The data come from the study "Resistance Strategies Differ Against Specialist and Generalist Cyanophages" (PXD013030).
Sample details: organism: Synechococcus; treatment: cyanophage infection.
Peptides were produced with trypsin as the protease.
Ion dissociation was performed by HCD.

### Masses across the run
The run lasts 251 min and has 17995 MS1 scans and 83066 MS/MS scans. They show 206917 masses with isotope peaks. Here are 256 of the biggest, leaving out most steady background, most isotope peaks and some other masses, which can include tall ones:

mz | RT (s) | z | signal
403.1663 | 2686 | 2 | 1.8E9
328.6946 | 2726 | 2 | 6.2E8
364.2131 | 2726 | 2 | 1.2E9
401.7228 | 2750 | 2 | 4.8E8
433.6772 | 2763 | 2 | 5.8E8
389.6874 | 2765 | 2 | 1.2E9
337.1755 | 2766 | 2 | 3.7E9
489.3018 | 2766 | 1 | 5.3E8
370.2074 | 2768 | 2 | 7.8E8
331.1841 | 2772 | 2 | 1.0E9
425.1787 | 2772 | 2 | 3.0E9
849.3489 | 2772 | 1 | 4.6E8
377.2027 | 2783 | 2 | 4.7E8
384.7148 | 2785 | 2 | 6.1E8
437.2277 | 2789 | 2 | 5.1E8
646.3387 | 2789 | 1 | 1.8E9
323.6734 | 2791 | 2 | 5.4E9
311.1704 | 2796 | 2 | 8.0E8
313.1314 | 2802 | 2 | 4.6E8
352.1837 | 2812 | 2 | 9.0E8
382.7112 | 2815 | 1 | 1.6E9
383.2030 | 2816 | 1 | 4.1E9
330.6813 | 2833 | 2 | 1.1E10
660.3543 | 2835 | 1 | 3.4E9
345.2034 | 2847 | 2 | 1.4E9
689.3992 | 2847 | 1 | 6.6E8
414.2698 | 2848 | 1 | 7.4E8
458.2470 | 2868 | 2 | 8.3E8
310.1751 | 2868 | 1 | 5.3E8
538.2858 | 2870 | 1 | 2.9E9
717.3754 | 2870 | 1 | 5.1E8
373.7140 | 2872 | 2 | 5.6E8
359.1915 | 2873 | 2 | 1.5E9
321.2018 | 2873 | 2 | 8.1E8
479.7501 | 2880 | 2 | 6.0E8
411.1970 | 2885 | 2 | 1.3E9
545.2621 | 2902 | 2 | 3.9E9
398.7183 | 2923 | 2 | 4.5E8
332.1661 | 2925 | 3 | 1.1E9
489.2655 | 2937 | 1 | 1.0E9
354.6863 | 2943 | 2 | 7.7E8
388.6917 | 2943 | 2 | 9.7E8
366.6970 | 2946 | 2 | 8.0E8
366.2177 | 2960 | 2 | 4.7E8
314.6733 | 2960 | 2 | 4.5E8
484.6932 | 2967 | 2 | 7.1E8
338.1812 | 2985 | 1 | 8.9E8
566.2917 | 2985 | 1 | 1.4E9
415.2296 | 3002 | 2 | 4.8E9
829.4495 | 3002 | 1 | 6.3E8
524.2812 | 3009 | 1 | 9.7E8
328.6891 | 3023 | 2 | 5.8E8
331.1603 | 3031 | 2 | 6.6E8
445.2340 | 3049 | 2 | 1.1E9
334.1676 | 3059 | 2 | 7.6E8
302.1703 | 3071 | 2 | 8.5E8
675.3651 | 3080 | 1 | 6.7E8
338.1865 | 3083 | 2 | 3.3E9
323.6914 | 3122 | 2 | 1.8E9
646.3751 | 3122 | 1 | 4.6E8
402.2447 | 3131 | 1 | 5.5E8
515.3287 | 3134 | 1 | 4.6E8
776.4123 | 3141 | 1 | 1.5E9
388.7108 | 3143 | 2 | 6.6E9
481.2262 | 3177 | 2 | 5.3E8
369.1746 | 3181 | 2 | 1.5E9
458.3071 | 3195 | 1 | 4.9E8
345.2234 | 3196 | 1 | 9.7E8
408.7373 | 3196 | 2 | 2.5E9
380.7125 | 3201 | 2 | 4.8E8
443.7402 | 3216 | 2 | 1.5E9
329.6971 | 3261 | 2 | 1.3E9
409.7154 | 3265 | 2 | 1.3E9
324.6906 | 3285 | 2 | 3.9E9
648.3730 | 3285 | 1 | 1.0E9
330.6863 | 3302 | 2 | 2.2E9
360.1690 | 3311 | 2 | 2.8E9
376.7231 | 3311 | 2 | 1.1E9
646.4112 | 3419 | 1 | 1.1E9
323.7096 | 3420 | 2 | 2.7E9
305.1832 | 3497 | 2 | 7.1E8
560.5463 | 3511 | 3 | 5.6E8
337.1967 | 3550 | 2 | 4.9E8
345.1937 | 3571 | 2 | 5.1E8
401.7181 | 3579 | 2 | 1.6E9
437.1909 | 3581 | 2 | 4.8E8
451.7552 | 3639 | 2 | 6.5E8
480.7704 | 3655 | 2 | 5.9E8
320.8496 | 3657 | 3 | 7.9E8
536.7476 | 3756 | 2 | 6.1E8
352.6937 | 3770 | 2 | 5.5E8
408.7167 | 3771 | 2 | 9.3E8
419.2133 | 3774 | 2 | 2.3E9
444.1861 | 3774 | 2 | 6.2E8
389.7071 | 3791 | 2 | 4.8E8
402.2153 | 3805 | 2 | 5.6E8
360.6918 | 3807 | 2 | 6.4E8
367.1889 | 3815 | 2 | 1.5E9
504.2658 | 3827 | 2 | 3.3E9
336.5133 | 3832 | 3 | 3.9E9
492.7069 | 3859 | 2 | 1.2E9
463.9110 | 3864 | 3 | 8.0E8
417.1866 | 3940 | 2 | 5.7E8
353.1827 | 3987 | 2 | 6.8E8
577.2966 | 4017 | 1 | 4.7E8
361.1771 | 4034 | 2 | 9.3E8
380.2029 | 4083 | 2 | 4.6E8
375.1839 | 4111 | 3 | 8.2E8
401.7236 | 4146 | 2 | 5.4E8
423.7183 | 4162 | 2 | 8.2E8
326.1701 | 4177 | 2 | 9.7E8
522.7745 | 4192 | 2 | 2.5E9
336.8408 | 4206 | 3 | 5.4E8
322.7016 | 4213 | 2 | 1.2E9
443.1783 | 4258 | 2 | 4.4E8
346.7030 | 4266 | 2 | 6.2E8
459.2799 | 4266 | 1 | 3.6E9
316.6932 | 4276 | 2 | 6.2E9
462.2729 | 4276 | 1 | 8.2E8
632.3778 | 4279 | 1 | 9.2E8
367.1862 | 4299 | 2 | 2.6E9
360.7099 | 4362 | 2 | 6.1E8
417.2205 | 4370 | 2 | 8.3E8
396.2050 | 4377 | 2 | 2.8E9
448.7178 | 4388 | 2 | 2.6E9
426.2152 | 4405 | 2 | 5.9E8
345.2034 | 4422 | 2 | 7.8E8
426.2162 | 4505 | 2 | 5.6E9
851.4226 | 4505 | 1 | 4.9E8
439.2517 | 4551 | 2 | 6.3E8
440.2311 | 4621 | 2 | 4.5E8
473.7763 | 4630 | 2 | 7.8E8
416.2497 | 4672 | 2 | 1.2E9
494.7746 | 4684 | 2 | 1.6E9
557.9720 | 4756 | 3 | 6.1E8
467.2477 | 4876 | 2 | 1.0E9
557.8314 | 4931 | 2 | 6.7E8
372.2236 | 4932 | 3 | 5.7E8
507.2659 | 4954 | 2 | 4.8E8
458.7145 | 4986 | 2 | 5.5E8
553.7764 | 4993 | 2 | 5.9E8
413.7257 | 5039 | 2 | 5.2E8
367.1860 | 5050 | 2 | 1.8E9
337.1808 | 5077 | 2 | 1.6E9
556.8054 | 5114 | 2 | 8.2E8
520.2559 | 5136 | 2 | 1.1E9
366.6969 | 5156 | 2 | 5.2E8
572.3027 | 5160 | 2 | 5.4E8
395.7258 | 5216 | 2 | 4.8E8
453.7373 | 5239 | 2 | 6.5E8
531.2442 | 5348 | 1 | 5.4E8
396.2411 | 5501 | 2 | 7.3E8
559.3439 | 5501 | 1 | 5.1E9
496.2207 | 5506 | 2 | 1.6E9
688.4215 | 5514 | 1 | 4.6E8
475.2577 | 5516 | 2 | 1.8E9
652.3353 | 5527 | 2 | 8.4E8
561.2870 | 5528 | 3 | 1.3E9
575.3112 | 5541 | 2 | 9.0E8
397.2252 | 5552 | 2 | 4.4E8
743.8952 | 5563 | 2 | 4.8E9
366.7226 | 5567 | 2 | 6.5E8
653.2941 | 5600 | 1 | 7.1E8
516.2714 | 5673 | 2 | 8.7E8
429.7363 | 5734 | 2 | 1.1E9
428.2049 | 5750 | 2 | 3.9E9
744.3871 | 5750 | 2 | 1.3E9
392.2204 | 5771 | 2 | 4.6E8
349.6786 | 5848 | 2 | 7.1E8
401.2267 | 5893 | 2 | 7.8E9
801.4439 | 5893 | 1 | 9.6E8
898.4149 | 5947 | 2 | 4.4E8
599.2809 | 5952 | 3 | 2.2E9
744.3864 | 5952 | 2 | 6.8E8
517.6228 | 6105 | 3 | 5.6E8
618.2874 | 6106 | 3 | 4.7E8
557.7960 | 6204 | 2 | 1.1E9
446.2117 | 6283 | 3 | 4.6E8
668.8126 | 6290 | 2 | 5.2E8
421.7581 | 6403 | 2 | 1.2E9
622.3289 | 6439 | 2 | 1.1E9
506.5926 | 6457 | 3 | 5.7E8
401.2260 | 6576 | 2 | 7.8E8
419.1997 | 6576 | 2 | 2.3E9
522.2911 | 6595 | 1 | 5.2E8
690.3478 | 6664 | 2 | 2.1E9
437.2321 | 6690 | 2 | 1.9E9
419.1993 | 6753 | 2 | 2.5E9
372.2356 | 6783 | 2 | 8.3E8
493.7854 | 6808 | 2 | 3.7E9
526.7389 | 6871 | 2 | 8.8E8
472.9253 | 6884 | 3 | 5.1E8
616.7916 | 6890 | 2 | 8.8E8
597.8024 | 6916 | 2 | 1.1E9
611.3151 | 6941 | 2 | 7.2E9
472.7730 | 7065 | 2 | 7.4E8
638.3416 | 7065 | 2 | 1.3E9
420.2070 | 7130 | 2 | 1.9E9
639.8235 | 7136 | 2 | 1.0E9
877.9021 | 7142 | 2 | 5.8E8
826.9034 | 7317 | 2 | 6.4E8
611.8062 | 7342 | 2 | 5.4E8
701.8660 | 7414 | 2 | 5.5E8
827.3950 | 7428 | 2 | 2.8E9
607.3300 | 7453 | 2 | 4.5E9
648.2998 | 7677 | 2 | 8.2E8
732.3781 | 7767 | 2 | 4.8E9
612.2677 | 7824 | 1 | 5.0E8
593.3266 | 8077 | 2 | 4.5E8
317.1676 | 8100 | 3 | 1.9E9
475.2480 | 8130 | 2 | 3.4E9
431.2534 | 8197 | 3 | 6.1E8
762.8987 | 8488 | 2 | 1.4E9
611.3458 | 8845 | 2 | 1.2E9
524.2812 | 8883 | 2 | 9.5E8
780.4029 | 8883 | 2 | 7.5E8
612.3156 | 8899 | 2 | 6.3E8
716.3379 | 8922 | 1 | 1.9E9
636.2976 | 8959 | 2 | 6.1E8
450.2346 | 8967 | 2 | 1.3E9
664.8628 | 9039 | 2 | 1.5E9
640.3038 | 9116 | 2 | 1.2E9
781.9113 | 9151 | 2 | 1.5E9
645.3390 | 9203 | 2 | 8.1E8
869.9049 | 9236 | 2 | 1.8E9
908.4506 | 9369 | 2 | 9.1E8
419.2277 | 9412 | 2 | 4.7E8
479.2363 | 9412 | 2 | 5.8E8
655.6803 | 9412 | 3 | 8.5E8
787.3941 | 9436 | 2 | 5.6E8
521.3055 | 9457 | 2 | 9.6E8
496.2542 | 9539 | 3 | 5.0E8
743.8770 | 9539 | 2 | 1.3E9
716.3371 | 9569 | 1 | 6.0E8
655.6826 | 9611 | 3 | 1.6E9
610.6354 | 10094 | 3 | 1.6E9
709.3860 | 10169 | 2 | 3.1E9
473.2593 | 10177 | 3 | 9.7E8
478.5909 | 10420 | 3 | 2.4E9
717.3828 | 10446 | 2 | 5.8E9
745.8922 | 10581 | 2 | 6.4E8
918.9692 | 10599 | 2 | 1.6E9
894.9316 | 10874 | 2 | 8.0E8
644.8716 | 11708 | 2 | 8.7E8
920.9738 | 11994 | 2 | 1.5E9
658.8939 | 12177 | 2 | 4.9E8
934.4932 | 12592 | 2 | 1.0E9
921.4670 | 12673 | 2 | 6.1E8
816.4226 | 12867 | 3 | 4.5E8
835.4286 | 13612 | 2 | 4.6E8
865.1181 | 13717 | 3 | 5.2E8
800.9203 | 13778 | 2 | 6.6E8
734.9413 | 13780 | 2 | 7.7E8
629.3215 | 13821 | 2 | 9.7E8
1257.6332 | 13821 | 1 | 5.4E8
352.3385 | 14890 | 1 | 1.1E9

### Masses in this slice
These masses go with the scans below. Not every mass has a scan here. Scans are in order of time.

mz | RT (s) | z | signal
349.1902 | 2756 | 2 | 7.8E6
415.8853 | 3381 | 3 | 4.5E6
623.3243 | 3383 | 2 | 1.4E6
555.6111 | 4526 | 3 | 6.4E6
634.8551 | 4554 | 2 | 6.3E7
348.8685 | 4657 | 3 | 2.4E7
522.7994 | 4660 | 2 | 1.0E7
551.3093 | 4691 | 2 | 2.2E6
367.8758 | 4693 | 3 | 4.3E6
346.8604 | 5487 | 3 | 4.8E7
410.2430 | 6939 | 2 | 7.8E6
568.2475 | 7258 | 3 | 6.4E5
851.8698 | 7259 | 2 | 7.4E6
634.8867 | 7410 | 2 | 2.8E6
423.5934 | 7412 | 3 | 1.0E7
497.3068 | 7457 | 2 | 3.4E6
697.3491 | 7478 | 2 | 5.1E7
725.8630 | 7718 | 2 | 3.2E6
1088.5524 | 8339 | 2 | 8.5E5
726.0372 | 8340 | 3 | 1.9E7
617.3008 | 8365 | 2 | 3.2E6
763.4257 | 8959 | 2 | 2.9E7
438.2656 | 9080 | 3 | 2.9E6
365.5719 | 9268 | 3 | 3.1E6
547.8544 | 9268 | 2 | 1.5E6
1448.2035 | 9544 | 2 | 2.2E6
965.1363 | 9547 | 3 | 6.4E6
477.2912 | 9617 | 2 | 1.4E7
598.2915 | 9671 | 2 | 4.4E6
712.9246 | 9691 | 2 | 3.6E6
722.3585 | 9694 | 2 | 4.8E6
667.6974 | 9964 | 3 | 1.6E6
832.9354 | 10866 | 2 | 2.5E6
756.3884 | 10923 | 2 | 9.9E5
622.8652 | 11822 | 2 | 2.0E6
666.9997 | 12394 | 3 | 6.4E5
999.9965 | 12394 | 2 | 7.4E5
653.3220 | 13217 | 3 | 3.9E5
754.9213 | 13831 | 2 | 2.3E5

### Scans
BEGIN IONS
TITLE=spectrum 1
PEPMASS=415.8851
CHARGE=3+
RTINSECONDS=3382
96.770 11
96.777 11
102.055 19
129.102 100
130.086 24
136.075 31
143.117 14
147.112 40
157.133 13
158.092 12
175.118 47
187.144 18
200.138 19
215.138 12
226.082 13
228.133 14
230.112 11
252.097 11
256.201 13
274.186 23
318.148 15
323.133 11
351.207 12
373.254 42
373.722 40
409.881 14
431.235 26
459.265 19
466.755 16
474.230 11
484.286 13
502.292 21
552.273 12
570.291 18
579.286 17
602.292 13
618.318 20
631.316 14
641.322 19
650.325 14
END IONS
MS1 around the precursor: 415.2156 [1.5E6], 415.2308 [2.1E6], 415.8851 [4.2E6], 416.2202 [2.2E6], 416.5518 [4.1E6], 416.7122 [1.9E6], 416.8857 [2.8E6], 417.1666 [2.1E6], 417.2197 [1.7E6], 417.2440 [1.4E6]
Top hit: QNAADDK[Carbamidomethyl]SVIK
How sure: very low
Next best: QNAADD[Carbamidomethyl]KSVIK [very low]
The fragments leave the site open.
Ion assignments (best match): y(1)-18 = 129.10 | y(1)-17 = 130.09 | y(1) = 147.11 | y(4)-17^2+ = 215.14 | b(2)-17 = 226.08 | y(6)^2+ = 373.72 | precursor-18^3+ = 409.88 | y(7)^2+ = 431.24 | y(8)^2+ = 466.76

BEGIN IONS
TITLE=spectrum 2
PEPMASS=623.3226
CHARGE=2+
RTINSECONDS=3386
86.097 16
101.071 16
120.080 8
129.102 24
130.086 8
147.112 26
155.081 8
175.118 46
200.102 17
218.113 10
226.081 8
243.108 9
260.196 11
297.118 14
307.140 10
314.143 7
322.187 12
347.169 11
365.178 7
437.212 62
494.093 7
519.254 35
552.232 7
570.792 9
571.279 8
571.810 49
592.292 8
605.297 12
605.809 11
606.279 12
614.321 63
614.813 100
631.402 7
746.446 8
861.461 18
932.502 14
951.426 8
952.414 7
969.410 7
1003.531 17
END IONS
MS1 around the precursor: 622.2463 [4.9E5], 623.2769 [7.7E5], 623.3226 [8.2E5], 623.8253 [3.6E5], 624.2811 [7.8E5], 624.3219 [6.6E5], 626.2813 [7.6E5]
Top hit: QNAADDK[Carbamidomethyl]SVIK
How sure: moderate
Next best: nothing close
Ion assignments: imm(L/I) = 86.10 | a(1) = 101.07 | y(1)-18 = 129.10 | y(1)-17 = 130.09 | y(1) = 147.11 | b(2)-17 = 226.08 | b(2) = 243.11 | y(2) = 260.20 | b(3)-17 = 297.12 | b(3) = 314.14 | precursor-18^2+ = 614.32 | precursor-17^2+ = 614.81 | y(5) = 631.40 | y(6) = 746.45 | y(7) = 861.46 | y(8) = 932.50 | b(9)-17 = 969.41 | y(9) = 1003.53

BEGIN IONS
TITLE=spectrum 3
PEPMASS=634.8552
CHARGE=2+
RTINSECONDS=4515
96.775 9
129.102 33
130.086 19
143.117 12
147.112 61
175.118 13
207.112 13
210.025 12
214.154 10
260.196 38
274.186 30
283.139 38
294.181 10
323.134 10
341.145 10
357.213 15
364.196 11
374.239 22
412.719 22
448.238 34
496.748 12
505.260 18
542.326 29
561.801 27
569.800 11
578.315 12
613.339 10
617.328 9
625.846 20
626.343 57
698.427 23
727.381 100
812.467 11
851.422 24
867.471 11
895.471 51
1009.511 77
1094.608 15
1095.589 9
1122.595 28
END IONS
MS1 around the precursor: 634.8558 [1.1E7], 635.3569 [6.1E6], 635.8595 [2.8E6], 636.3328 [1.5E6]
Top hit: unidentified

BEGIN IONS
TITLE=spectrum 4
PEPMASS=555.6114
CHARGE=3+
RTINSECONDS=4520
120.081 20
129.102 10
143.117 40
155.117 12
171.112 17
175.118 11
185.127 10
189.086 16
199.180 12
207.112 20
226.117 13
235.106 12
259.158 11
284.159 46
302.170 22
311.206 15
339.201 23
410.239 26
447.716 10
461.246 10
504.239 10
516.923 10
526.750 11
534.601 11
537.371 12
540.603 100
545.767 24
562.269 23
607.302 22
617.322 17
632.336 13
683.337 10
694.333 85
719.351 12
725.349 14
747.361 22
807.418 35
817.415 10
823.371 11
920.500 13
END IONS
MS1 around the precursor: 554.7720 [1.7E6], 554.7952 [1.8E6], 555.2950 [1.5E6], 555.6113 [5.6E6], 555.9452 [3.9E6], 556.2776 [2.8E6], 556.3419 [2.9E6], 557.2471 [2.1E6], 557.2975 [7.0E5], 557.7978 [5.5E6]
Top hit: AAVEKANSFDDDKVR
How sure: high
Next best: nothing close
Ion assignments: imm(F) = 120.08 | y(1) = 175.12 | y(4)^2+ = 259.16 | y(7)^2+ = 447.72 | y(5) = 632.34 | y(6) = 747.36

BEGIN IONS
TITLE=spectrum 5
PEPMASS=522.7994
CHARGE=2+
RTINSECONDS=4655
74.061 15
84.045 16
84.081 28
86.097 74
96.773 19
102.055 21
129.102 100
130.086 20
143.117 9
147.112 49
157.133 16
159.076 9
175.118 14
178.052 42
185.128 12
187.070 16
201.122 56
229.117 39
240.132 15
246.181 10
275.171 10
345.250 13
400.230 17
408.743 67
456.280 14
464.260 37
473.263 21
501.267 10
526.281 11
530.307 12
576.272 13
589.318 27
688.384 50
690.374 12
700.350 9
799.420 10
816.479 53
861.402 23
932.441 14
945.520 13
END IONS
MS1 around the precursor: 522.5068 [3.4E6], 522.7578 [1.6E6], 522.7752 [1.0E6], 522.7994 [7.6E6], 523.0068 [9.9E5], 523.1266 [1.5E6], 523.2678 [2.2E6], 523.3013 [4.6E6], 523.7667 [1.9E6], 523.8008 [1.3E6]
Top hit: VEKVEDVVK
How sure: very high
Next best: nothing close
Ion assignments: imm(E-18) = 84.05 | imm(K-17) = 84.08 | imm(E) = 102.06 | y(1)-18 = 129.10 | y(1)-17 = 130.09 | y(1) = 147.11 | a(2) = 201.12 | b(2) = 229.12 | y(2) = 246.18 | y(3) = 345.25 | y(7)-17^2+ = 400.23 | y(7)^2+ = 408.74 | b(4) = 456.28 | y(8)-18^2+ = 464.26 | y(8)^2+ = 473.26 | y(5) = 589.32 | y(6) = 688.38 | b(6) = 700.35 | b(7) = 799.42 | y(7) = 816.48 | y(8) = 945.52

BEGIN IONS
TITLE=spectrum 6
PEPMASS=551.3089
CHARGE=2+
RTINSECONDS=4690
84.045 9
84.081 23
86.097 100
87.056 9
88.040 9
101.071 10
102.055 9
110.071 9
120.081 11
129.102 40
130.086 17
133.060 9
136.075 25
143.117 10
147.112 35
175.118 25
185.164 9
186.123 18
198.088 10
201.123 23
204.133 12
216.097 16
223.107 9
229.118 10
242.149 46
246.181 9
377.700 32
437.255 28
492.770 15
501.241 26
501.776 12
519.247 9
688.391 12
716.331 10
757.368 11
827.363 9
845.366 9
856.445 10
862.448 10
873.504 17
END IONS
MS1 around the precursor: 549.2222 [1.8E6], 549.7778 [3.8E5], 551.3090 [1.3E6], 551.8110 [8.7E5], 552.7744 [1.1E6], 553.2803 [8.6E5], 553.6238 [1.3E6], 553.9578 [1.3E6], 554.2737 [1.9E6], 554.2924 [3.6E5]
Against scan 5, the neutral mass is about 57.02 Da heavier. Recurring here: that scan's b(2), y(1), y(2) and y(6). Moved by the same mass, divided by the ion's charge: that scan's b(6) to 757.37, b(7) to 856.45, y(7) to 873.50, y(7)^2+ to 437.26, y(8)^2+ to 501.78.
Top hit: VEK[Carbamidomethyl]VEDVVK
How sure: moderate
Next best: nothing close
Ion assignments: imm(E-18) = 84.05 | imm(K-17) = 84.08 | imm(D) = 88.04 | imm(E) = 102.06 | y(1)-18 = 129.10 | y(1)-17 = 130.09 | y(1) = 147.11 | a(2) = 201.12 | b(2) = 229.12 | y(2) = 246.18 | y(7)^2+ = 437.26 | y(8)-18^2+ = 492.77 | y(8)^2+ = 501.78 | y(6) = 688.39 | b(6) = 757.37 | b(7) = 856.45 | y(7) = 873.50

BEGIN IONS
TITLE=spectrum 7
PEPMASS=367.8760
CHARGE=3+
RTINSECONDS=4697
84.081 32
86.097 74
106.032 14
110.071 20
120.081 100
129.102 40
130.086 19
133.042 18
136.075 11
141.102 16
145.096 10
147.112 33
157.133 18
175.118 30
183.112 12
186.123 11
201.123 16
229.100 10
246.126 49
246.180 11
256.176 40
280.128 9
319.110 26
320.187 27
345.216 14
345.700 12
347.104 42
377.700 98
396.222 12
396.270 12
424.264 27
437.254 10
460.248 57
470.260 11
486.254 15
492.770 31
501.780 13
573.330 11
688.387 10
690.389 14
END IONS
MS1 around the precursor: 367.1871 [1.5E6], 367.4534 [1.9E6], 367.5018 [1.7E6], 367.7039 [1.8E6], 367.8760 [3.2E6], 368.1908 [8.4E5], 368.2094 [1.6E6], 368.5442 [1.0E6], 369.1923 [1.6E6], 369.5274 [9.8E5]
Top hit: VEK[Carbamidomethyl]VEDVVK
How sure: very low
Next best: nothing close
Ion assignments: imm(K-17) = 84.08 | y(1)-18 = 129.10 | y(1)-17 = 130.09 | y(1) = 147.11 | a(2) = 201.12 | y(2) = 246.18 | b(3)-18 = 396.22 | y(7)^2+ = 437.25 | y(8)-18^2+ = 492.77 | y(8)^2+ = 501.78 | y(6) = 688.39

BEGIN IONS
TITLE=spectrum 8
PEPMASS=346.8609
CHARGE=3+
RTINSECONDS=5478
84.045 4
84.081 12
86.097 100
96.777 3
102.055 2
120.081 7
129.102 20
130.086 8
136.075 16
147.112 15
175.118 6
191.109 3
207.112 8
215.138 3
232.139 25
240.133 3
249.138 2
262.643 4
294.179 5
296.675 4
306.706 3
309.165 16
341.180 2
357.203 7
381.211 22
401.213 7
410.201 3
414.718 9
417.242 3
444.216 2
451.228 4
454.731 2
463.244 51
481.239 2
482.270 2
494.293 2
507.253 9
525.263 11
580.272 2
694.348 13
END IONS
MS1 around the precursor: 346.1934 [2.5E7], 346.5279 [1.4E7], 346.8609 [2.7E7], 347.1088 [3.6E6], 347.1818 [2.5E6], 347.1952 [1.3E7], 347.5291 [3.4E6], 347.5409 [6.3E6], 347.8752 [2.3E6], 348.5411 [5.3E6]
Top hit: no reliable match

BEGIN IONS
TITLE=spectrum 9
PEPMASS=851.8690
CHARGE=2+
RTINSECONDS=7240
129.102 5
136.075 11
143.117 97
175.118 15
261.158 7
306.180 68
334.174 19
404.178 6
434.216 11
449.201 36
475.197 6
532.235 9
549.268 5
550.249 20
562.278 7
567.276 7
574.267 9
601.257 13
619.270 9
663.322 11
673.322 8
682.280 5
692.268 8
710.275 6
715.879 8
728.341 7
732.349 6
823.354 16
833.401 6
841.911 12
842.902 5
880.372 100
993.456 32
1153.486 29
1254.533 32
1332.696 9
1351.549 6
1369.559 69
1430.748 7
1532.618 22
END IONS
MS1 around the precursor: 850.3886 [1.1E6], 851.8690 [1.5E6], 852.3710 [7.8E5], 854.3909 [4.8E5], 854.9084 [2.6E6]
Top hit: [Carbamidomethyl]-IYDTC[Carbamidomethyl]IGC[Carbamidomethyl]TQC[Carbamidomethyl]VR
How sure: high
Next best: nothing close
Ion assignments: imm(Y) = 136.08 | a(1) = 143.12 | y(1) = 175.12 | a(2) = 306.18 | b(2) = 334.17 | y(3) = 434.22 | b(3) = 449.20 | b(4)-18 = 532.24 | b(4) = 550.25 | y(4) = 562.28 | y(5) = 663.32 | a(5) = 682.28 | b(5)-18 = 692.27 | b(5) = 710.28 | b(6) = 823.35 | y(8) = 993.46 | y(9) = 1153.49 | y(10) = 1254.53 | y(11)-18 = 1351.55 | y(11) = 1369.56 | y(12) = 1532.62

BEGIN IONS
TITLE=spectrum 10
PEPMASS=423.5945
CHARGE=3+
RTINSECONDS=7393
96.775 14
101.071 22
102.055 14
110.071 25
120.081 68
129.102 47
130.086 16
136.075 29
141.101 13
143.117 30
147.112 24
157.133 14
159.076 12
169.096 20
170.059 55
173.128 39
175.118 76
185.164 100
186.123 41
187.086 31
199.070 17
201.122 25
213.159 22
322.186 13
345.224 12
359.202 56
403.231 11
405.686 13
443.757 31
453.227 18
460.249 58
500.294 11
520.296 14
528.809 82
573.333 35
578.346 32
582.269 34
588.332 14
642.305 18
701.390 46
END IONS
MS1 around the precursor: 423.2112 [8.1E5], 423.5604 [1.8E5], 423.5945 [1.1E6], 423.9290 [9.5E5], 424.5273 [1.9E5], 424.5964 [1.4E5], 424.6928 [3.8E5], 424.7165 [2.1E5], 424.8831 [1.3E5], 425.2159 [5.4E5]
Top hit: LVGLK[Carbamidomethyl]QLTPSR
How sure: high
Next best: nothing close
Ion assignments: imm(Q) = 101.07 | y(1) = 175.12 | a(2) = 185.16 | b(2) = 213.16 | y(3) = 359.20 | y(7)^2+ = 443.76 | y(4) = 460.25 | y(8)^2+ = 500.29 | y(9)-17^2+ = 520.30 | y(9)^2+ = 528.81 | y(5) = 573.33 | y(10)^2+ = 578.35 | y(6) = 701.39

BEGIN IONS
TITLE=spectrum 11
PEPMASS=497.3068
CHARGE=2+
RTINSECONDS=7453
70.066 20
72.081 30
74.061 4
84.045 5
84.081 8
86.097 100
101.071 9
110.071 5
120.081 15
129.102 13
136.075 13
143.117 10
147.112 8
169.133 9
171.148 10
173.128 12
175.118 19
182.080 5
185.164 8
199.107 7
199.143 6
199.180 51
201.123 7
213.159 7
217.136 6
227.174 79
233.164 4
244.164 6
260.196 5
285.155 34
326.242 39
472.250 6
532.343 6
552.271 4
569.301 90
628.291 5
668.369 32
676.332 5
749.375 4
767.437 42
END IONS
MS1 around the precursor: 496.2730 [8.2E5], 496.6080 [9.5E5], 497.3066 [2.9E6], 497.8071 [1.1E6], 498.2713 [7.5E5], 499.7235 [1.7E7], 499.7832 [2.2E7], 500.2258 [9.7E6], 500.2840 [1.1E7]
Top hit: LLVVPPAER
How sure: very high
Next best: nothing close
Ion assignments: imm(P) = 70.07 | imm(V) = 72.08 | imm(E-18) = 84.05 | imm(L/I) = 86.10 | int VV-28 = 171.15 | y(1) = 175.12 | int LV-28 = 185.16 | int VV = 199.14 | a(2) = 199.18 | int LV = 213.16 | b(2) = 227.17 | y(5)^2+ = 285.16 | b(3) = 326.24 | y(4) = 472.25 | y(5)-17 = 552.27 | y(5) = 569.30 | y(6) = 668.37 | y(7) = 767.44

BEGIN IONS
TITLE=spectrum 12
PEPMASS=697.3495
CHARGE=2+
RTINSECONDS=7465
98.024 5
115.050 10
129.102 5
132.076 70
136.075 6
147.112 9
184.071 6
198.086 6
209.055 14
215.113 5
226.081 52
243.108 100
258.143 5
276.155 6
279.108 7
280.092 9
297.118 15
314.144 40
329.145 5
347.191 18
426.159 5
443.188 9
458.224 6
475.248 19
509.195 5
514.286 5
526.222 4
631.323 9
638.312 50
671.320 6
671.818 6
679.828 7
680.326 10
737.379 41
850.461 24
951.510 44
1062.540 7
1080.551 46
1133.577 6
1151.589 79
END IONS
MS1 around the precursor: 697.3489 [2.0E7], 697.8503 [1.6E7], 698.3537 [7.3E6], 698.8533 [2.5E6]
Top hit: NQAETLVYQAEK
How sure: very high
Next best: nothing close
Ion assignments: y(1)-18 = 129.10 | imm(Y) = 136.08 | y(1) = 147.11 | a(2) = 215.11 | b(2)-17 = 226.08 | b(2) = 243.11 | y(2)-18 = 258.14 | y(2) = 276.16 | b(3)-17 = 297.12 | b(3) = 314.14 | int QAE = 329.15 | y(3) = 347.19 | b(4)-17 = 426.16 | b(4) = 443.19 | y(4)-17 = 458.22 | y(4) = 475.25 | b(5)-18 = 526.22 | y(11)-18^2+ = 631.32 | y(5) = 638.31 | y(6) = 737.38 | y(7) = 850.46 | y(8) = 951.51 | y(9)-18 = 1062.54 | y(9) = 1080.55 | y(10)-18 = 1133.58 | y(10) = 1151.59

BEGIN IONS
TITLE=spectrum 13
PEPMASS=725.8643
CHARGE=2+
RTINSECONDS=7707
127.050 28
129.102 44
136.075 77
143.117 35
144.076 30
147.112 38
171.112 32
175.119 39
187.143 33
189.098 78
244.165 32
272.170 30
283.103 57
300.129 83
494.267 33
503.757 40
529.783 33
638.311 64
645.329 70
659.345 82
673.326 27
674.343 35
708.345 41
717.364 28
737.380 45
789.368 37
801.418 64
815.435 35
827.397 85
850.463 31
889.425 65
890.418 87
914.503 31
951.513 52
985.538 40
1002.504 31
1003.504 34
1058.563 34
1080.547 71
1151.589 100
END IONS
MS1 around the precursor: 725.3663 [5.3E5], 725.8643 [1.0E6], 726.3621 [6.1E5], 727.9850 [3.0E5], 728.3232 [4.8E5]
Against scan 12, this peptide measures about 57.03 Da heavier. Shared peaks include scan 12's y(1), y(5), y(6), y(7), y(8), y(9) and y(10). Shifted by that mass: that scan's b(2) to 300.13.
Top hit: [Carbamidomethyl]-NQAETLVYQAEK
How sure: low
Next best: nothing close
Ion assignments: y(1)-18 = 129.10 | imm(Y) = 136.08 | a(1) = 144.08 | y(1) = 147.11 | b(2)-17 = 283.10 | b(2) = 300.13 | y(5) = 638.31 | y(6) = 737.38 | y(7) = 850.46 | y(8) = 951.51 | y(9) = 1080.55 | y(10) = 1151.59

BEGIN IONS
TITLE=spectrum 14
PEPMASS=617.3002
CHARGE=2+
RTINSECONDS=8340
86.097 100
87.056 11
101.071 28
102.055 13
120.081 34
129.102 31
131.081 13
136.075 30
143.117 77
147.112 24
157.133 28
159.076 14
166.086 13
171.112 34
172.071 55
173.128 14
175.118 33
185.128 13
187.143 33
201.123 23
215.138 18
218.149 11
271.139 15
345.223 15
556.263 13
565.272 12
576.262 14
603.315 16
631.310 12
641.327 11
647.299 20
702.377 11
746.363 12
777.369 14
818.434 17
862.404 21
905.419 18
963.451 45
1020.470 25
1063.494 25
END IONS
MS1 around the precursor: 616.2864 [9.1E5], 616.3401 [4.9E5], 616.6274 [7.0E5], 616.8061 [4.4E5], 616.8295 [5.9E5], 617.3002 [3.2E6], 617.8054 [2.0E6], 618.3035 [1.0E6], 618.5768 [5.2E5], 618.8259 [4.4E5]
Top hit: [Carbamidomethyl]-GGVTC[Carbamidomethyl]DLEGLR
How sure: moderate
Next best: nothing close
Ion assignments: imm(L/I) = 86.10 | a(1) = 87.06 | imm(E) = 102.06 | b(2) = 172.07 | y(1) = 175.12 | b(3) = 271.14 | y(3) = 345.22 | y(6) = 702.38 | y(7) = 862.40 | y(8) = 963.45

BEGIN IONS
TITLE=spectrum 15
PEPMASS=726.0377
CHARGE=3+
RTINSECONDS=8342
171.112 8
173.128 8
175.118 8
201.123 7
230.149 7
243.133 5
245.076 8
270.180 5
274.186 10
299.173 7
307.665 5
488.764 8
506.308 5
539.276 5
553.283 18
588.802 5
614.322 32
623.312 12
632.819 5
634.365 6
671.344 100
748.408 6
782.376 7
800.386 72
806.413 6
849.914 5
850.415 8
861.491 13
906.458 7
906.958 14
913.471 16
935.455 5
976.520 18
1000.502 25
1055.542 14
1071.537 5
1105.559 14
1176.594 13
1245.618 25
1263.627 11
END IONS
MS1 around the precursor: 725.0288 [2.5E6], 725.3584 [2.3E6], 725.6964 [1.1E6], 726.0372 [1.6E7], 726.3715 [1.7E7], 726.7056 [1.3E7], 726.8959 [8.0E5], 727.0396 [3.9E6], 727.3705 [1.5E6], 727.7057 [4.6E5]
Top hit: AVVVHGAGGLDEASLEGPNEVR
How sure: very high
Next best: nothing close
Ion assignments: b(2) = 171.11 | int SL-28 = 173.13 | y(1) = 175.12 | int SL = 201.12 | int LE = 243.13 | int DE = 245.08 | b(3) = 270.18 | y(2) = 274.19 | int AGGL = 299.17 | y(5)^2+ = 307.67 | b(11)^2+ = 488.76 | b(5) = 506.31 | b(12)^2+ = 553.28 | b(13)^2+ = 588.80 | y(5) = 614.32 | b(14)-18^2+ = 623.31 | b(7) = 634.37 | y(6) = 671.34 | b(9) = 748.41 | y(7)-18 = 782.38 | y(7) = 800.39 | b(10) = 861.49 | y(8) = 913.47 | b(11) = 976.52 | y(9) = 1000.50 | y(10) = 1071.54 | b(12) = 1105.56 | b(13) = 1176.59 | b(14)-18 = 1245.62 | b(14) = 1263.63

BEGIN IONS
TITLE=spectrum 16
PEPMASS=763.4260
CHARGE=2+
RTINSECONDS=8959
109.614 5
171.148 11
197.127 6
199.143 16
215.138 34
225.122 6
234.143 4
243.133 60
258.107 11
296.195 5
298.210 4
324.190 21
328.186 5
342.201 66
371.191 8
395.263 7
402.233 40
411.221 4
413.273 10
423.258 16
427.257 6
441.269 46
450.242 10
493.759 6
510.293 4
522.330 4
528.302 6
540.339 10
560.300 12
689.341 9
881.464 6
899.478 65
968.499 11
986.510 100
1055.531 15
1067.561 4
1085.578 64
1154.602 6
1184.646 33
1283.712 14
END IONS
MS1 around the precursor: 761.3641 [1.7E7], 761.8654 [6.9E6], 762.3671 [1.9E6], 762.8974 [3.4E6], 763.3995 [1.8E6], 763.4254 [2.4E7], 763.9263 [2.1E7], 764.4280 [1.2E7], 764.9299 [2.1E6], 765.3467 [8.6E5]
Top hit: ELVVVSPIEGTPASK
How sure: very high
Next best: nothing close
Ion assignments: int VV-28 = 171.15 | int VV = 199.14 | a(2) = 215.14 | b(2)-18 = 225.12 | y(2) = 234.14 | b(2) = 243.13 | int VVV = 298.21 | b(3)-18 = 324.19 | b(3) = 342.20 | y(4) = 402.23 | a(4) = 413.27 | b(4)-18 = 423.26 | b(4) = 441.27 | y(9)^2+ = 450.24 | y(10)^2+ = 493.76 | b(5)-18 = 522.33 | b(5) = 540.34 | y(6) = 560.30 | y(7) = 689.34 | y(9)-18 = 881.46 | y(9) = 899.48 | y(10)-18 = 968.50 | y(10) = 986.51 | y(11)-18 = 1067.56 | y(11) = 1085.58 | y(12) = 1184.65 | y(13) = 1283.71

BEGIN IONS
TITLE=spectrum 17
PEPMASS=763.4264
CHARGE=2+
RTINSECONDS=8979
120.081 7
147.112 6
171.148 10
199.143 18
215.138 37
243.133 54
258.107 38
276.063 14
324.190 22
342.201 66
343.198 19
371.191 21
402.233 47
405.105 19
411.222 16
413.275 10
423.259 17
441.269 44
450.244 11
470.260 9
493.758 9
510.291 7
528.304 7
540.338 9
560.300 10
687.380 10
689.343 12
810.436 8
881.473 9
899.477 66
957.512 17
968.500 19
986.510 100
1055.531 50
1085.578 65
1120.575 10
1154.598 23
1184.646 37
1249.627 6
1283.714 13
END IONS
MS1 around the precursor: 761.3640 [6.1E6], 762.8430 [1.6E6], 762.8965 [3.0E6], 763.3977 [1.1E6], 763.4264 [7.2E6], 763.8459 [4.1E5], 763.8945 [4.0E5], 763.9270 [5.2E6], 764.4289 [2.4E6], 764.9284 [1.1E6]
Same precursor as scan 16 and at about the same time. Recurring here: scan 16's y(7), y(9), y(9)^2+, y(10), y(10)^2+, y(11), y(12) and y(13).
Top hit: ELVVVSPIEGTPASK
How sure: very high
Next best: nothing close
Ion assignments: y(1) = 147.11 | int VV-28 = 171.15 | int VV = 199.14 | a(2) = 215.14 | b(2) = 243.13 | b(3)-18 = 324.19 | b(3) = 342.20 | y(4) = 402.23 | a(4) = 413.28 | b(4)-18 = 423.26 | b(4) = 441.27 | y(9)^2+ = 450.24 | y(10)^2+ = 493.76 | b(5) = 540.34 | y(6) = 560.30 | y(7) = 689.34 | y(9)-18 = 881.47 | y(9) = 899.48 | y(10)-18 = 968.50 | y(10) = 986.51 | y(11) = 1085.58 | y(12) = 1184.65 | y(13) = 1283.71

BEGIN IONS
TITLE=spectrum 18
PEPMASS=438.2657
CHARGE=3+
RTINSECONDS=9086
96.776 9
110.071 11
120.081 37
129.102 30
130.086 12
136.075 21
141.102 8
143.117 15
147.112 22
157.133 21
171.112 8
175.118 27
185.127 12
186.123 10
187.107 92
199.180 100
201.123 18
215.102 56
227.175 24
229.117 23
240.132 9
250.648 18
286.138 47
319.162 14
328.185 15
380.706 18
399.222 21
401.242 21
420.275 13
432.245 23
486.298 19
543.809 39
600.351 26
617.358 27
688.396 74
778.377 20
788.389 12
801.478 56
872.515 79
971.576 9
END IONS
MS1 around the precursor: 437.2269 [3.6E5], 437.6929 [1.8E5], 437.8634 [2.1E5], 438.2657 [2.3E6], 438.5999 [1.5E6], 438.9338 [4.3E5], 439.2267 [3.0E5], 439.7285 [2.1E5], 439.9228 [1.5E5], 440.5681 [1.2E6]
Top hit: ILDVALAK[Carbamidomethyl]IGDK
How sure: high
Next best: nothing close
Ion assignments: y(1)-18 = 129.10 | y(1)-17 = 130.09 | int VA-28 = 143.12 | y(1) = 147.11 | int AL-28 = 157.13 | int VA = 171.11 | int AL = 185.13 | int DV-28 = 187.11 | a(2) = 199.18 | int LD-28 = 201.12 | int DV = 215.10 | b(2) = 227.18 | int LD = 229.12 | int DVA = 286.14 | y(3) = 319.16 | int LDV = 328.19 | int LDVA = 399.22 | y(7)^2+ = 401.24 | y(4) = 432.25 | y(9)^2+ = 486.30 | y(10)^2+ = 543.81 | y(11)^2+ = 600.35 | y(5) = 617.36 | y(6) = 688.40 | y(7) = 801.48 | y(8) = 872.52 | y(9) = 971.58

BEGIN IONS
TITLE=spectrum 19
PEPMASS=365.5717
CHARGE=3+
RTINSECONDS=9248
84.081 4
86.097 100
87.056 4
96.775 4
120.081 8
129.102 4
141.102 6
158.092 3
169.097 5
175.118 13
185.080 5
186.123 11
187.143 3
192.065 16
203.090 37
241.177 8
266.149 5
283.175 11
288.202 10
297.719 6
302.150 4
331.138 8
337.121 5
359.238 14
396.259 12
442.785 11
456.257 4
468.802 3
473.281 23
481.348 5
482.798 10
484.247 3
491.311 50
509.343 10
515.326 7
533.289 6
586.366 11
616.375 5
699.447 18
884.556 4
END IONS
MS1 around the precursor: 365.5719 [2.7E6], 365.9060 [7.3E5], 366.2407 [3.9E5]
Top hit: LPK[Carbamidomethyl]ILNALR
How sure: high
Next best: nothing close
Ion assignments: imm(L/I) = 86.10 | imm(N) = 87.06 | y(1)-17 = 158.09 | y(1) = 175.12 | int PK[Carbamidomethyl] = 283.18 | y(2) = 288.20 | y(3) = 359.24 | b(3) = 396.26 | y(7)^2+ = 442.79 | y(4)-17 = 456.26 | y(4) = 473.28 | a(4) = 481.35 | y(8)-17^2+ = 482.80 | y(8)^2+ = 491.31 | b(4) = 509.34 | y(5) = 586.37 | y(6) = 699.45 | y(7) = 884.56

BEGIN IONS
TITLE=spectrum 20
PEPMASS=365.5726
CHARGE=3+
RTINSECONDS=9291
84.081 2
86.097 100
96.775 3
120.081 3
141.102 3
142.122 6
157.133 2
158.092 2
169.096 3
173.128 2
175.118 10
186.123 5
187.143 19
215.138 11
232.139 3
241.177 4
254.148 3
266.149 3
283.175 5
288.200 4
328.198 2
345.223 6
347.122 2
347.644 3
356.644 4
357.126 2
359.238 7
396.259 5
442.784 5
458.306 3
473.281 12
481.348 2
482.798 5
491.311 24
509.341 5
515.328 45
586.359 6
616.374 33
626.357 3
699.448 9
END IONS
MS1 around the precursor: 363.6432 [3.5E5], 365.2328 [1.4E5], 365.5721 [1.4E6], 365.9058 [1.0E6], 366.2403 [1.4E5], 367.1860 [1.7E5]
The same precursor as scan 19. Shared peaks include scan 19's y(1), y(2), y(3), y(4), y(5), y(6), y(7)^2+ and y(8)^2+.
Top hit: LPK[Carbamidomethyl]ILNALR
How sure: high
Next best: nothing close
Ion assignments: imm(L/I) = 86.10 | y(1)-17 = 158.09 | y(1) = 175.12 | int PK[Carbamidomethyl] = 283.18 | y(2) = 288.20 | y(3) = 359.24 | b(3) = 396.26 | y(7)^2+ = 442.78 | y(4) = 473.28 | a(4) = 481.35 | y(8)-17^2+ = 482.80 | y(8)^2+ = 491.31 | b(4) = 509.34 | y(5) = 586.36 | y(6) = 699.45

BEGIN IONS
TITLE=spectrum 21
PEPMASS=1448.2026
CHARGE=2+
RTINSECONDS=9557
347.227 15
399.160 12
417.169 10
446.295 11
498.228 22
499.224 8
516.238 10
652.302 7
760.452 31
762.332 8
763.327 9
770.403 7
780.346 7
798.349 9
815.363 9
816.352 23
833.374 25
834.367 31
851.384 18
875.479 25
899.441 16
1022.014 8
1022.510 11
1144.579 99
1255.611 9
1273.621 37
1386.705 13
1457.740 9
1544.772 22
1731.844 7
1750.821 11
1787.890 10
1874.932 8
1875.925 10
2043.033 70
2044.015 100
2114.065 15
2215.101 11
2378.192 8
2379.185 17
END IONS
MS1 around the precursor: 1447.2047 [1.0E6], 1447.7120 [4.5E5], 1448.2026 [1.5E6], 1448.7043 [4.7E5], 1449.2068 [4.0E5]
Top hit: SNNTVYTAPASGSVSAIEPGDN[Deamidated]GASVVTVK via the M+2 peak
How sure: high
Next best: nothing close
Ion assignments: y(3) = 347.23 | b(4)-18 = 399.16 | b(4) = 417.17 | y(4) = 446.30 | b(5)-18 = 498.23 | b(5) = 516.24 | y(8) = 760.45 | b(7)-18 = 762.33 | b(7)-17 = 763.33 | b(7) = 780.35 | b(8)-18 = 833.37 | b(8)-17 = 834.37 | b(8) = 851.38 | y(9) = 875.48 | y(22)^2+ = 1022.01 | y(22)^2+ isotope = 1022.51 | y(12) = 1144.58 | y(13)-18 = 1255.61 | y(13) = 1273.62 | y(14) = 1386.71 | y(15) = 1457.74 | y(16) = 1544.77 | y(19) = 1787.89 | y(20) = 1874.93 | y(20) isotope = 1875.93 | y(23) = 2114.07 | y(24) = 2215.10

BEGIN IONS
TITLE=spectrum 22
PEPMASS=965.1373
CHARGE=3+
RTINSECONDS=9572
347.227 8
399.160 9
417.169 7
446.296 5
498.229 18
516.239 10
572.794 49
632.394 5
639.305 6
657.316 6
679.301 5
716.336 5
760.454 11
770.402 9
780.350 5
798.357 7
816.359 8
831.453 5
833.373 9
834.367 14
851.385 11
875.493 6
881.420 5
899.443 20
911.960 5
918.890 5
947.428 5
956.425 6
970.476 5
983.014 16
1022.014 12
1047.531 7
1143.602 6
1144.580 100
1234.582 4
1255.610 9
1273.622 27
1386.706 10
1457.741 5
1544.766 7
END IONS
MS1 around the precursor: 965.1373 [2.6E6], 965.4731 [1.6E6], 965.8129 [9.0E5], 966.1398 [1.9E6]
Top hit: SNNTVYTAPASGSVSAIEPGDN[Deamidated]GASVVTVK
How sure: very high
Next best: nothing close
Ion assignments: y(3) = 347.23 | b(4)-18 = 399.16 | b(4) = 417.17 | y(4) = 446.30 | b(5)-18 = 498.23 | b(5) = 516.24 | y(12)^2+ = 572.79 | y(6) = 632.39 | b(6) = 679.30 | y(8) = 760.45 | b(7) = 780.35 | b(8)-18 = 833.37 | b(8)-17 = 834.37 | b(8) = 851.39 | y(22)^2+ = 1022.01 | y(11) = 1047.53 | y(12) = 1144.58 | y(13)-18 = 1255.61 | y(13) = 1273.62 | y(14) = 1386.71 | y(15) = 1457.74 | y(16) = 1544.77

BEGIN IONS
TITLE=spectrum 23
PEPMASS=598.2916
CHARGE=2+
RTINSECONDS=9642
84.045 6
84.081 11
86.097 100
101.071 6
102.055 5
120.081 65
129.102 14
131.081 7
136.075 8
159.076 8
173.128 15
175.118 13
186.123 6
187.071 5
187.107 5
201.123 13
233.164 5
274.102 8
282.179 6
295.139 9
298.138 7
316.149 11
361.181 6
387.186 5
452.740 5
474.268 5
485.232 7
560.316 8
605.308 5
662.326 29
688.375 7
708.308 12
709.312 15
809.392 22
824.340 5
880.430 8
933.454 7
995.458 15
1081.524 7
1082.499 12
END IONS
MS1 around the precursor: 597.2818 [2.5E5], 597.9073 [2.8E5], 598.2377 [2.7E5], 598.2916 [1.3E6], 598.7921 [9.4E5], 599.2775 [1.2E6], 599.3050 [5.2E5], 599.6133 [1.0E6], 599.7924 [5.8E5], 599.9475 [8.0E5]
Top hit: LSDAFGMIGER
How sure: very high
Next best: nothing close
Ion assignments: imm(E-18) = 84.05 | imm(L/I) = 86.10 | imm(E) = 102.06 | imm(F) = 120.08 | int DA-28 = 159.08 | a(2) = 173.13 | y(1) = 175.12 | int DA = 187.07 | b(2) = 201.12 | int SDA = 274.10 | b(3)-18 = 298.14 | b(3) = 316.15 | y(3) = 361.18 | b(4) = 387.19 | y(4) = 474.27 | y(5) = 605.31 | y(6) = 662.33 | y(7) = 809.39 | y(8) = 880.43 | y(9) = 995.46 | y(10) = 1082.50

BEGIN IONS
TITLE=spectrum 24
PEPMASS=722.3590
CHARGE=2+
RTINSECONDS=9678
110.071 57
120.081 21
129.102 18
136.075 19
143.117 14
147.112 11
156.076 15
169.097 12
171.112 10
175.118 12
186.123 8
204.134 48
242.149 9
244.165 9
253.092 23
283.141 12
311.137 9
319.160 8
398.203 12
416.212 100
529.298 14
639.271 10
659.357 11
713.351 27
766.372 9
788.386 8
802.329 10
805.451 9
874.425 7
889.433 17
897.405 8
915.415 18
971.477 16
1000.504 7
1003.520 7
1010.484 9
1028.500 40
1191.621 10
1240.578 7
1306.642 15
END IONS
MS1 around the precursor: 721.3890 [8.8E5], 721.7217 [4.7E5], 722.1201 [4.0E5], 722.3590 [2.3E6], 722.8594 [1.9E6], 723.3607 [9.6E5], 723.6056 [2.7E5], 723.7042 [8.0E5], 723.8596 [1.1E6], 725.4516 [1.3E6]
Top hit: HN[Deamidated]GTLDYLLPDGK
How sure: very high
Next best: nothing close
Ion assignments: imm(H) = 110.07 | y(1)-18 = 129.10 | imm(Y) = 136.08 | y(1) = 147.11 | y(2)-18 = 186.12 | y(2) = 204.13 | b(2) = 253.09 | b(6)-18^2+ = 311.14 | y(3) = 319.16 | y(4)-18 = 398.20 | y(4) = 416.21 | y(5) = 529.30 | b(6) = 639.27 | precursor-18^2+ = 713.35 | b(7) = 802.33 | b(8)-18 = 897.41 | b(8) = 915.42 | a(9) = 1000.50 | b(9)-18 = 1010.48 | b(9) = 1028.50 | y(11) = 1191.62 | b(11) = 1240.58 | y(12) = 1306.64

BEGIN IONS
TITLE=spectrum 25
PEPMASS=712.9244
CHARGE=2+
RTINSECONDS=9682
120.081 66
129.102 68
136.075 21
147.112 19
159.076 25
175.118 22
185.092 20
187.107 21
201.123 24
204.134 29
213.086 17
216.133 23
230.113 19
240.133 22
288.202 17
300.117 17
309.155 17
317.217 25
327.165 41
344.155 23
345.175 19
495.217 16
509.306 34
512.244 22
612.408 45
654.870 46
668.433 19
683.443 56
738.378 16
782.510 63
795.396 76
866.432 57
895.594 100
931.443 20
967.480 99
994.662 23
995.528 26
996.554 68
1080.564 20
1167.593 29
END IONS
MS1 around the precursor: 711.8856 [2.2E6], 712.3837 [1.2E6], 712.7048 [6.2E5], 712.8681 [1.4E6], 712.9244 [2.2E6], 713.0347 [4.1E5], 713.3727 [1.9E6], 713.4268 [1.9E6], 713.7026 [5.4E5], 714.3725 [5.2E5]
Top hit: TGANSVLVAPVVIGK
How sure: very high
Next best: nothing close
Ion assignments: y(1)-18 = 129.10 | y(1) = 147.11 | b(2) = 159.08 | y(2)-17 = 187.11 | y(2) = 204.13 | b(3) = 230.11 | y(3) = 317.22 | b(4) = 344.16 | b(6)-18 = 512.24 | y(6) = 612.41 | y(7) = 683.44 | y(8) = 782.51 | y(9) = 895.59 | y(10) = 994.66

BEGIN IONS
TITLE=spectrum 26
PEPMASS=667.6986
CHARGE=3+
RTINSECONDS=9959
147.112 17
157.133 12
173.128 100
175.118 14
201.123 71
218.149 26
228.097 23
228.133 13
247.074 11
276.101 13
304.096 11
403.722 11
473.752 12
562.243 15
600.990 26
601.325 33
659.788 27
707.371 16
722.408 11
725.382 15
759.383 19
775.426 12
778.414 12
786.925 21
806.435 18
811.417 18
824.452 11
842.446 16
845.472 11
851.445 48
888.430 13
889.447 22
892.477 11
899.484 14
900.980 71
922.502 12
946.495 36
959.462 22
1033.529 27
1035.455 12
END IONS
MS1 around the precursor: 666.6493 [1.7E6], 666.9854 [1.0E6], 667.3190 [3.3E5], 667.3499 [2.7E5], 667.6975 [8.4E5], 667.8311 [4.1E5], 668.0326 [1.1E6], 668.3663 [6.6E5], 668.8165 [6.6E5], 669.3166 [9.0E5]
Top hit: SLVEEDKLELAK[Carbamidomethyl]ELEAK
How sure: very low
Next best: SLVEEDKLELAKELE[Carbamidomethyl]AK [very low]; SLVEEDKLELAKE[Carbamidomethyl]LEAK [very low]
The fragments leave the site open.
Ion assignments (best match): y(1) = 147.11 | a(2) = 173.13 | b(2) = 201.12 | y(2) = 218.15 | y(15)^3+ = 600.99 | y(15)^3+ isotope = 601.33 | y(12)^2+ = 722.41 | y(13)-17^2+ = 778.41 | y(13)^2+ = 786.93 | y(14)-18^2+ = 842.45 | y(7) = 845.47 | y(14)^2+ = 851.45 | y(15)^2+ = 900.98

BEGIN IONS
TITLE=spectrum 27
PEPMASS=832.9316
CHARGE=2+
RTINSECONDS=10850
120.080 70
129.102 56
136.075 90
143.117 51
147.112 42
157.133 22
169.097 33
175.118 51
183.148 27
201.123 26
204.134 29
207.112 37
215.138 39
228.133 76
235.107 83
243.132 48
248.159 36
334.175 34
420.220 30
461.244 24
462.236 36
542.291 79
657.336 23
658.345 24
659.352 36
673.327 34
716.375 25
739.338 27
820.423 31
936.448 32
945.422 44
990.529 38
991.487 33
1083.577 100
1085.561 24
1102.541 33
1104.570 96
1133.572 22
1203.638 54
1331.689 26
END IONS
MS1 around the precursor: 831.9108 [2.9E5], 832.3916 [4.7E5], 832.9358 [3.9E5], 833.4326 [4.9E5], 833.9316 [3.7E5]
Top hit: YAVQVNGLDC[Carbamidomethyl]LAITK
How sure: high
Next best: nothing close
Ion assignments: y(1)-18 = 129.10 | imm(Y) = 136.08 | y(1) = 147.11 | a(2) = 207.11 | b(2) = 235.11 | y(2) = 248.16 | b(3) = 334.18 | b(4) = 462.24 | b(6)-18 = 657.34 | y(7) = 820.42 | y(9) = 990.53 | y(10) = 1104.57 | y(11) = 1203.64 | y(12) = 1331.69

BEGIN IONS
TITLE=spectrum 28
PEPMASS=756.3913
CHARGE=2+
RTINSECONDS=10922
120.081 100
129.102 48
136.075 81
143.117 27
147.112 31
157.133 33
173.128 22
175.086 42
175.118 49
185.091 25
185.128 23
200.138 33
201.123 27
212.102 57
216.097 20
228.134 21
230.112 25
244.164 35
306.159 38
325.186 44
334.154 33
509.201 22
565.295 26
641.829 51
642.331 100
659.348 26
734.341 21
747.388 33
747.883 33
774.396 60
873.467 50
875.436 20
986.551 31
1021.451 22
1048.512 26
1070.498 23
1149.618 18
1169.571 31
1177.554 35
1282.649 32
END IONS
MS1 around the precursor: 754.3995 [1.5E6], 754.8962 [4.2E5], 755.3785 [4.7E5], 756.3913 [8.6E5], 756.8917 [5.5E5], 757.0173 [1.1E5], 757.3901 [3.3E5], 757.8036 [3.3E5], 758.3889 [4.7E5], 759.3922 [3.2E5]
Top hit: QSFYLVGNIDEVK
How sure: very high
Next best: nothing close
Ion assignments: imm(F) = 120.08 | y(1)-18 = 129.10 | imm(Y) = 136.08 | y(1) = 147.11 | b(2) = 216.10 | b(4)-17 = 509.20 | precursor-18^2+ = 747.39 | precursor-17^2+ = 747.88 | y(7) = 774.40 | y(8) = 873.47 | y(9) = 986.55 | y(10) = 1149.62

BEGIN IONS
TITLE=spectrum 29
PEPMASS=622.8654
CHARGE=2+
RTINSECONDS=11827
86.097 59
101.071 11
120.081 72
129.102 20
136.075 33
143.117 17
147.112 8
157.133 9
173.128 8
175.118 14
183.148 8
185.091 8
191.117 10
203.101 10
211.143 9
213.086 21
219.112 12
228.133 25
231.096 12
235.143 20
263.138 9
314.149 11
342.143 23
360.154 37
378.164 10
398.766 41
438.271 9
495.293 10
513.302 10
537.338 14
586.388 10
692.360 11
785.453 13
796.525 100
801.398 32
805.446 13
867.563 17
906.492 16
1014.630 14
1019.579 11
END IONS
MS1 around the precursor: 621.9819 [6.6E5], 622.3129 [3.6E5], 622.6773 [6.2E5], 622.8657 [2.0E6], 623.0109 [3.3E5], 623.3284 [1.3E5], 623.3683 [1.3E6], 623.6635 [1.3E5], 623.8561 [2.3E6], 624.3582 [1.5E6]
Top hit: ETFAPLVQVLK
How sure: very high
Next best: nothing close
Ion assignments: imm(L/I) = 86.10 | imm(Q) = 101.07 | imm(F) = 120.08 | y(1)-18 = 129.10 | y(1) = 147.11 | int PL-28 = 183.15 | int FA-28 = 191.12 | a(2) = 203.10 | int PL = 211.14 | b(2)-18 = 213.09 | int FA = 219.11 | int VQ = 228.13 | b(2) = 231.10 | b(3)-18 = 360.15 | b(3) = 378.16 | y(7)^2+ = 398.77 | int PLVQ = 438.27 | int PLVQV = 537.34 | y(5) = 586.39 | y(7) = 796.53 | y(8) = 867.56 | y(9) = 1014.63

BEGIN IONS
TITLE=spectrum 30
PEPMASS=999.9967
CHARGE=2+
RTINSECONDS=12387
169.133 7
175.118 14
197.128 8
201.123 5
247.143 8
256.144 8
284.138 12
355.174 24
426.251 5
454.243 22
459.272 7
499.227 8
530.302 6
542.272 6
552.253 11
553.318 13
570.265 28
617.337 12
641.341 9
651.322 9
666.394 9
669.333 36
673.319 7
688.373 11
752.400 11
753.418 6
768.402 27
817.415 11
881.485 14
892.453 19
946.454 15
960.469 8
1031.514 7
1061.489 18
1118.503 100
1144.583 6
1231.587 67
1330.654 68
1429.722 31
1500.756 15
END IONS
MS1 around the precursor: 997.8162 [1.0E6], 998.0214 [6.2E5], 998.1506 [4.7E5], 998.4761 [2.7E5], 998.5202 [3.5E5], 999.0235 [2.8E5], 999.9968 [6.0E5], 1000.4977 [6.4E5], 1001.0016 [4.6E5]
Top hit: SGAPWAVVLGDEEASAGQVR
How sure: very high
Next best: nothing close
Ion assignments: y(1) = 175.12 | int PW-28 = 256.14 | int PW = 284.14 | int APW = 355.17 | int PWAV = 454.24 | b(5) = 499.23 | y(5) = 530.30 | a(6) = 542.27 | b(6)-18 = 552.25 | b(6) = 570.27 | y(6) = 617.34 | a(7) = 641.34 | b(7)-18 = 651.32 | int PWAVVL = 666.39 | b(7) = 669.33 | y(7) = 688.37 | b(8) = 768.40 | y(8) = 817.42 | b(9) = 881.49 | y(17)^2+ = 892.45 | y(9) = 946.45 | y(10) = 1061.49 | y(11) = 1118.50 | y(12) = 1231.59 | y(13) = 1330.65 | y(14) = 1429.72 | y(15) = 1500.76

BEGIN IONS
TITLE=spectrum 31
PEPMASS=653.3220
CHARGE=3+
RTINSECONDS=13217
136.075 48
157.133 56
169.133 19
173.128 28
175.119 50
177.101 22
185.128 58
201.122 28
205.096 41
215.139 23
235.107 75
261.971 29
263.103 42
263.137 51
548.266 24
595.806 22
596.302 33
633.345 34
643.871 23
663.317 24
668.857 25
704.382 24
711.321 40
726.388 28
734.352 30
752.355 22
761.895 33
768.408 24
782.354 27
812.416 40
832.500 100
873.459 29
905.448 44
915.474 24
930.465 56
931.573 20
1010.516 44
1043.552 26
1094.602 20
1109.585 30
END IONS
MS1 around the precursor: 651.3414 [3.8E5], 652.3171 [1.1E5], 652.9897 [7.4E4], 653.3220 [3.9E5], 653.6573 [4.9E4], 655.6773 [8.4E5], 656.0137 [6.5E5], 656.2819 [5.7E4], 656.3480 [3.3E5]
Top hit: FGETDAAGVVHFYQLFR via the M+1 peak
How sure: very high
Next best: nothing close
Ion assignments: imm(Y) = 136.08 | y(1) = 175.12 | a(2) = 177.10 | b(2) = 205.10 | y(10)^2+ = 633.35 | y(11)^2+ = 668.86 | y(12)^2+ = 704.38 | y(5) = 726.39 | y(13)^2+ = 761.90 | y(14)^2+ = 812.42 | y(6) = 873.46 | y(16)^2+ = 905.45 | y(7) = 1010.52 | y(8) = 1109.59

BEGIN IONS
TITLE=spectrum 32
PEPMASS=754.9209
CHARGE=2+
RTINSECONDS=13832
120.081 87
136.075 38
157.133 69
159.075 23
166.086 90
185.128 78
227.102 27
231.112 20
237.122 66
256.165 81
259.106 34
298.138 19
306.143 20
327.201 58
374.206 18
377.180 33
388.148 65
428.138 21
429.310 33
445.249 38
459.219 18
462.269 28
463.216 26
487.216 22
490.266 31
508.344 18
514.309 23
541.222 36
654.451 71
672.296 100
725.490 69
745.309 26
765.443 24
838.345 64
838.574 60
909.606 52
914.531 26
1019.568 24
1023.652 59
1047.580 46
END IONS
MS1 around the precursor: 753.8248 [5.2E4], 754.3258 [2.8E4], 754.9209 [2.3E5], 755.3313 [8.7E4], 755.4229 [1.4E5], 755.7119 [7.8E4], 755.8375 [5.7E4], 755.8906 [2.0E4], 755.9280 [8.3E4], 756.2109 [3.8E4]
Top hit: none found

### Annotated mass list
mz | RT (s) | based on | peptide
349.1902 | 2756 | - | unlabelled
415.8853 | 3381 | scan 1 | QNAADDK[Carbamidomethyl]SVIK (only a guess)
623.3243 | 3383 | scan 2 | QNAADDK[Carbamidomethyl]SVIK (uncertain)
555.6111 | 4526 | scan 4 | AAVEKANSFDDDKVR
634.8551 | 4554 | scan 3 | unlabelled
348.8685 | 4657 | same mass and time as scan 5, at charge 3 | VEKVEDVVK
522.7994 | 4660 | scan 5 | VEKVEDVVK
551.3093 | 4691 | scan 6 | VEK[Carbamidomethyl]VEDVVK (uncertain)
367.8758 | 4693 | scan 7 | VEK[Carbamidomethyl]VEDVVK (only a guess)
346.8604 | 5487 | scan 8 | unlabelled
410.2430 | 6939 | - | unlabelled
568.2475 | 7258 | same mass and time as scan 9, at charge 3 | [Carbamidomethyl]-IYDTC[Carbamidomethyl]IGC[Carbamidomethyl]TQC[Carbamidomethyl]VR
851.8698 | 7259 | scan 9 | [Carbamidomethyl]-IYDTC[Carbamidomethyl]IGC[Carbamidomethyl]TQC[Carbamidomethyl]VR
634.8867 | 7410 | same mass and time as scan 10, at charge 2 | LVGLK[Carbamidomethyl]QLTPSR
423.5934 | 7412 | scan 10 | LVGLK[Carbamidomethyl]QLTPSR
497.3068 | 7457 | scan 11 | LLVVPPAER
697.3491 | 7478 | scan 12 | NQAETLVYQAEK
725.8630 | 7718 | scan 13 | [Carbamidomethyl]-NQAETLVYQAEK (uncertain)
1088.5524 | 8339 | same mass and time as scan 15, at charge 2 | AVVVHGAGGLDEASLEGPNEVR
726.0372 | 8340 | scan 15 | AVVVHGAGGLDEASLEGPNEVR
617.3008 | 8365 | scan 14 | [Carbamidomethyl]-GGVTC[Carbamidomethyl]DLEGLR (uncertain)
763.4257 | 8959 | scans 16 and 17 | ELVVVSPIEGTPASK
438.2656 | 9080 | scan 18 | ILDVALAK[Carbamidomethyl]IGDK
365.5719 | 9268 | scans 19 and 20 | LPK[Carbamidomethyl]ILNALR
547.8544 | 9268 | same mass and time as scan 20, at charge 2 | LPK[Carbamidomethyl]ILNALR
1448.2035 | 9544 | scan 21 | SNNTVYTAPASGSVSAIEPGDN[Deamidated]GASVVTVK via the M+2 peak
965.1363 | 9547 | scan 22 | SNNTVYTAPASGSVSAIEPGDN[Deamidated]GASVVTVK
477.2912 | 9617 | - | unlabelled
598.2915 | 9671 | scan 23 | LSDAFGMIGER
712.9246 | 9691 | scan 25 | TGANSVLVAPVVIGK
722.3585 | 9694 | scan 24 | HN[Deamidated]GTLDYLLPDGK
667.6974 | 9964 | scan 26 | SLVEEDKLELAK[Carbamidomethyl]ELEAK (only a guess)
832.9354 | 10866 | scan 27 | YAVQVNGLDC[Carbamidomethyl]LAITK
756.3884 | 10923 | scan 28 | QSFYLVGNIDEVK
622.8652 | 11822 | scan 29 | ETFAPLVQVLK
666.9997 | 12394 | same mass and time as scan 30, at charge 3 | SGAPWAVVLGDEEASAGQVR
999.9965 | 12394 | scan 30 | SGAPWAVVLGDEEASAGQVR
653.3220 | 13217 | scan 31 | FGETDAAGVVHFYQLFR via the M+1 peak
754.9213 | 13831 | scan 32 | unlabelled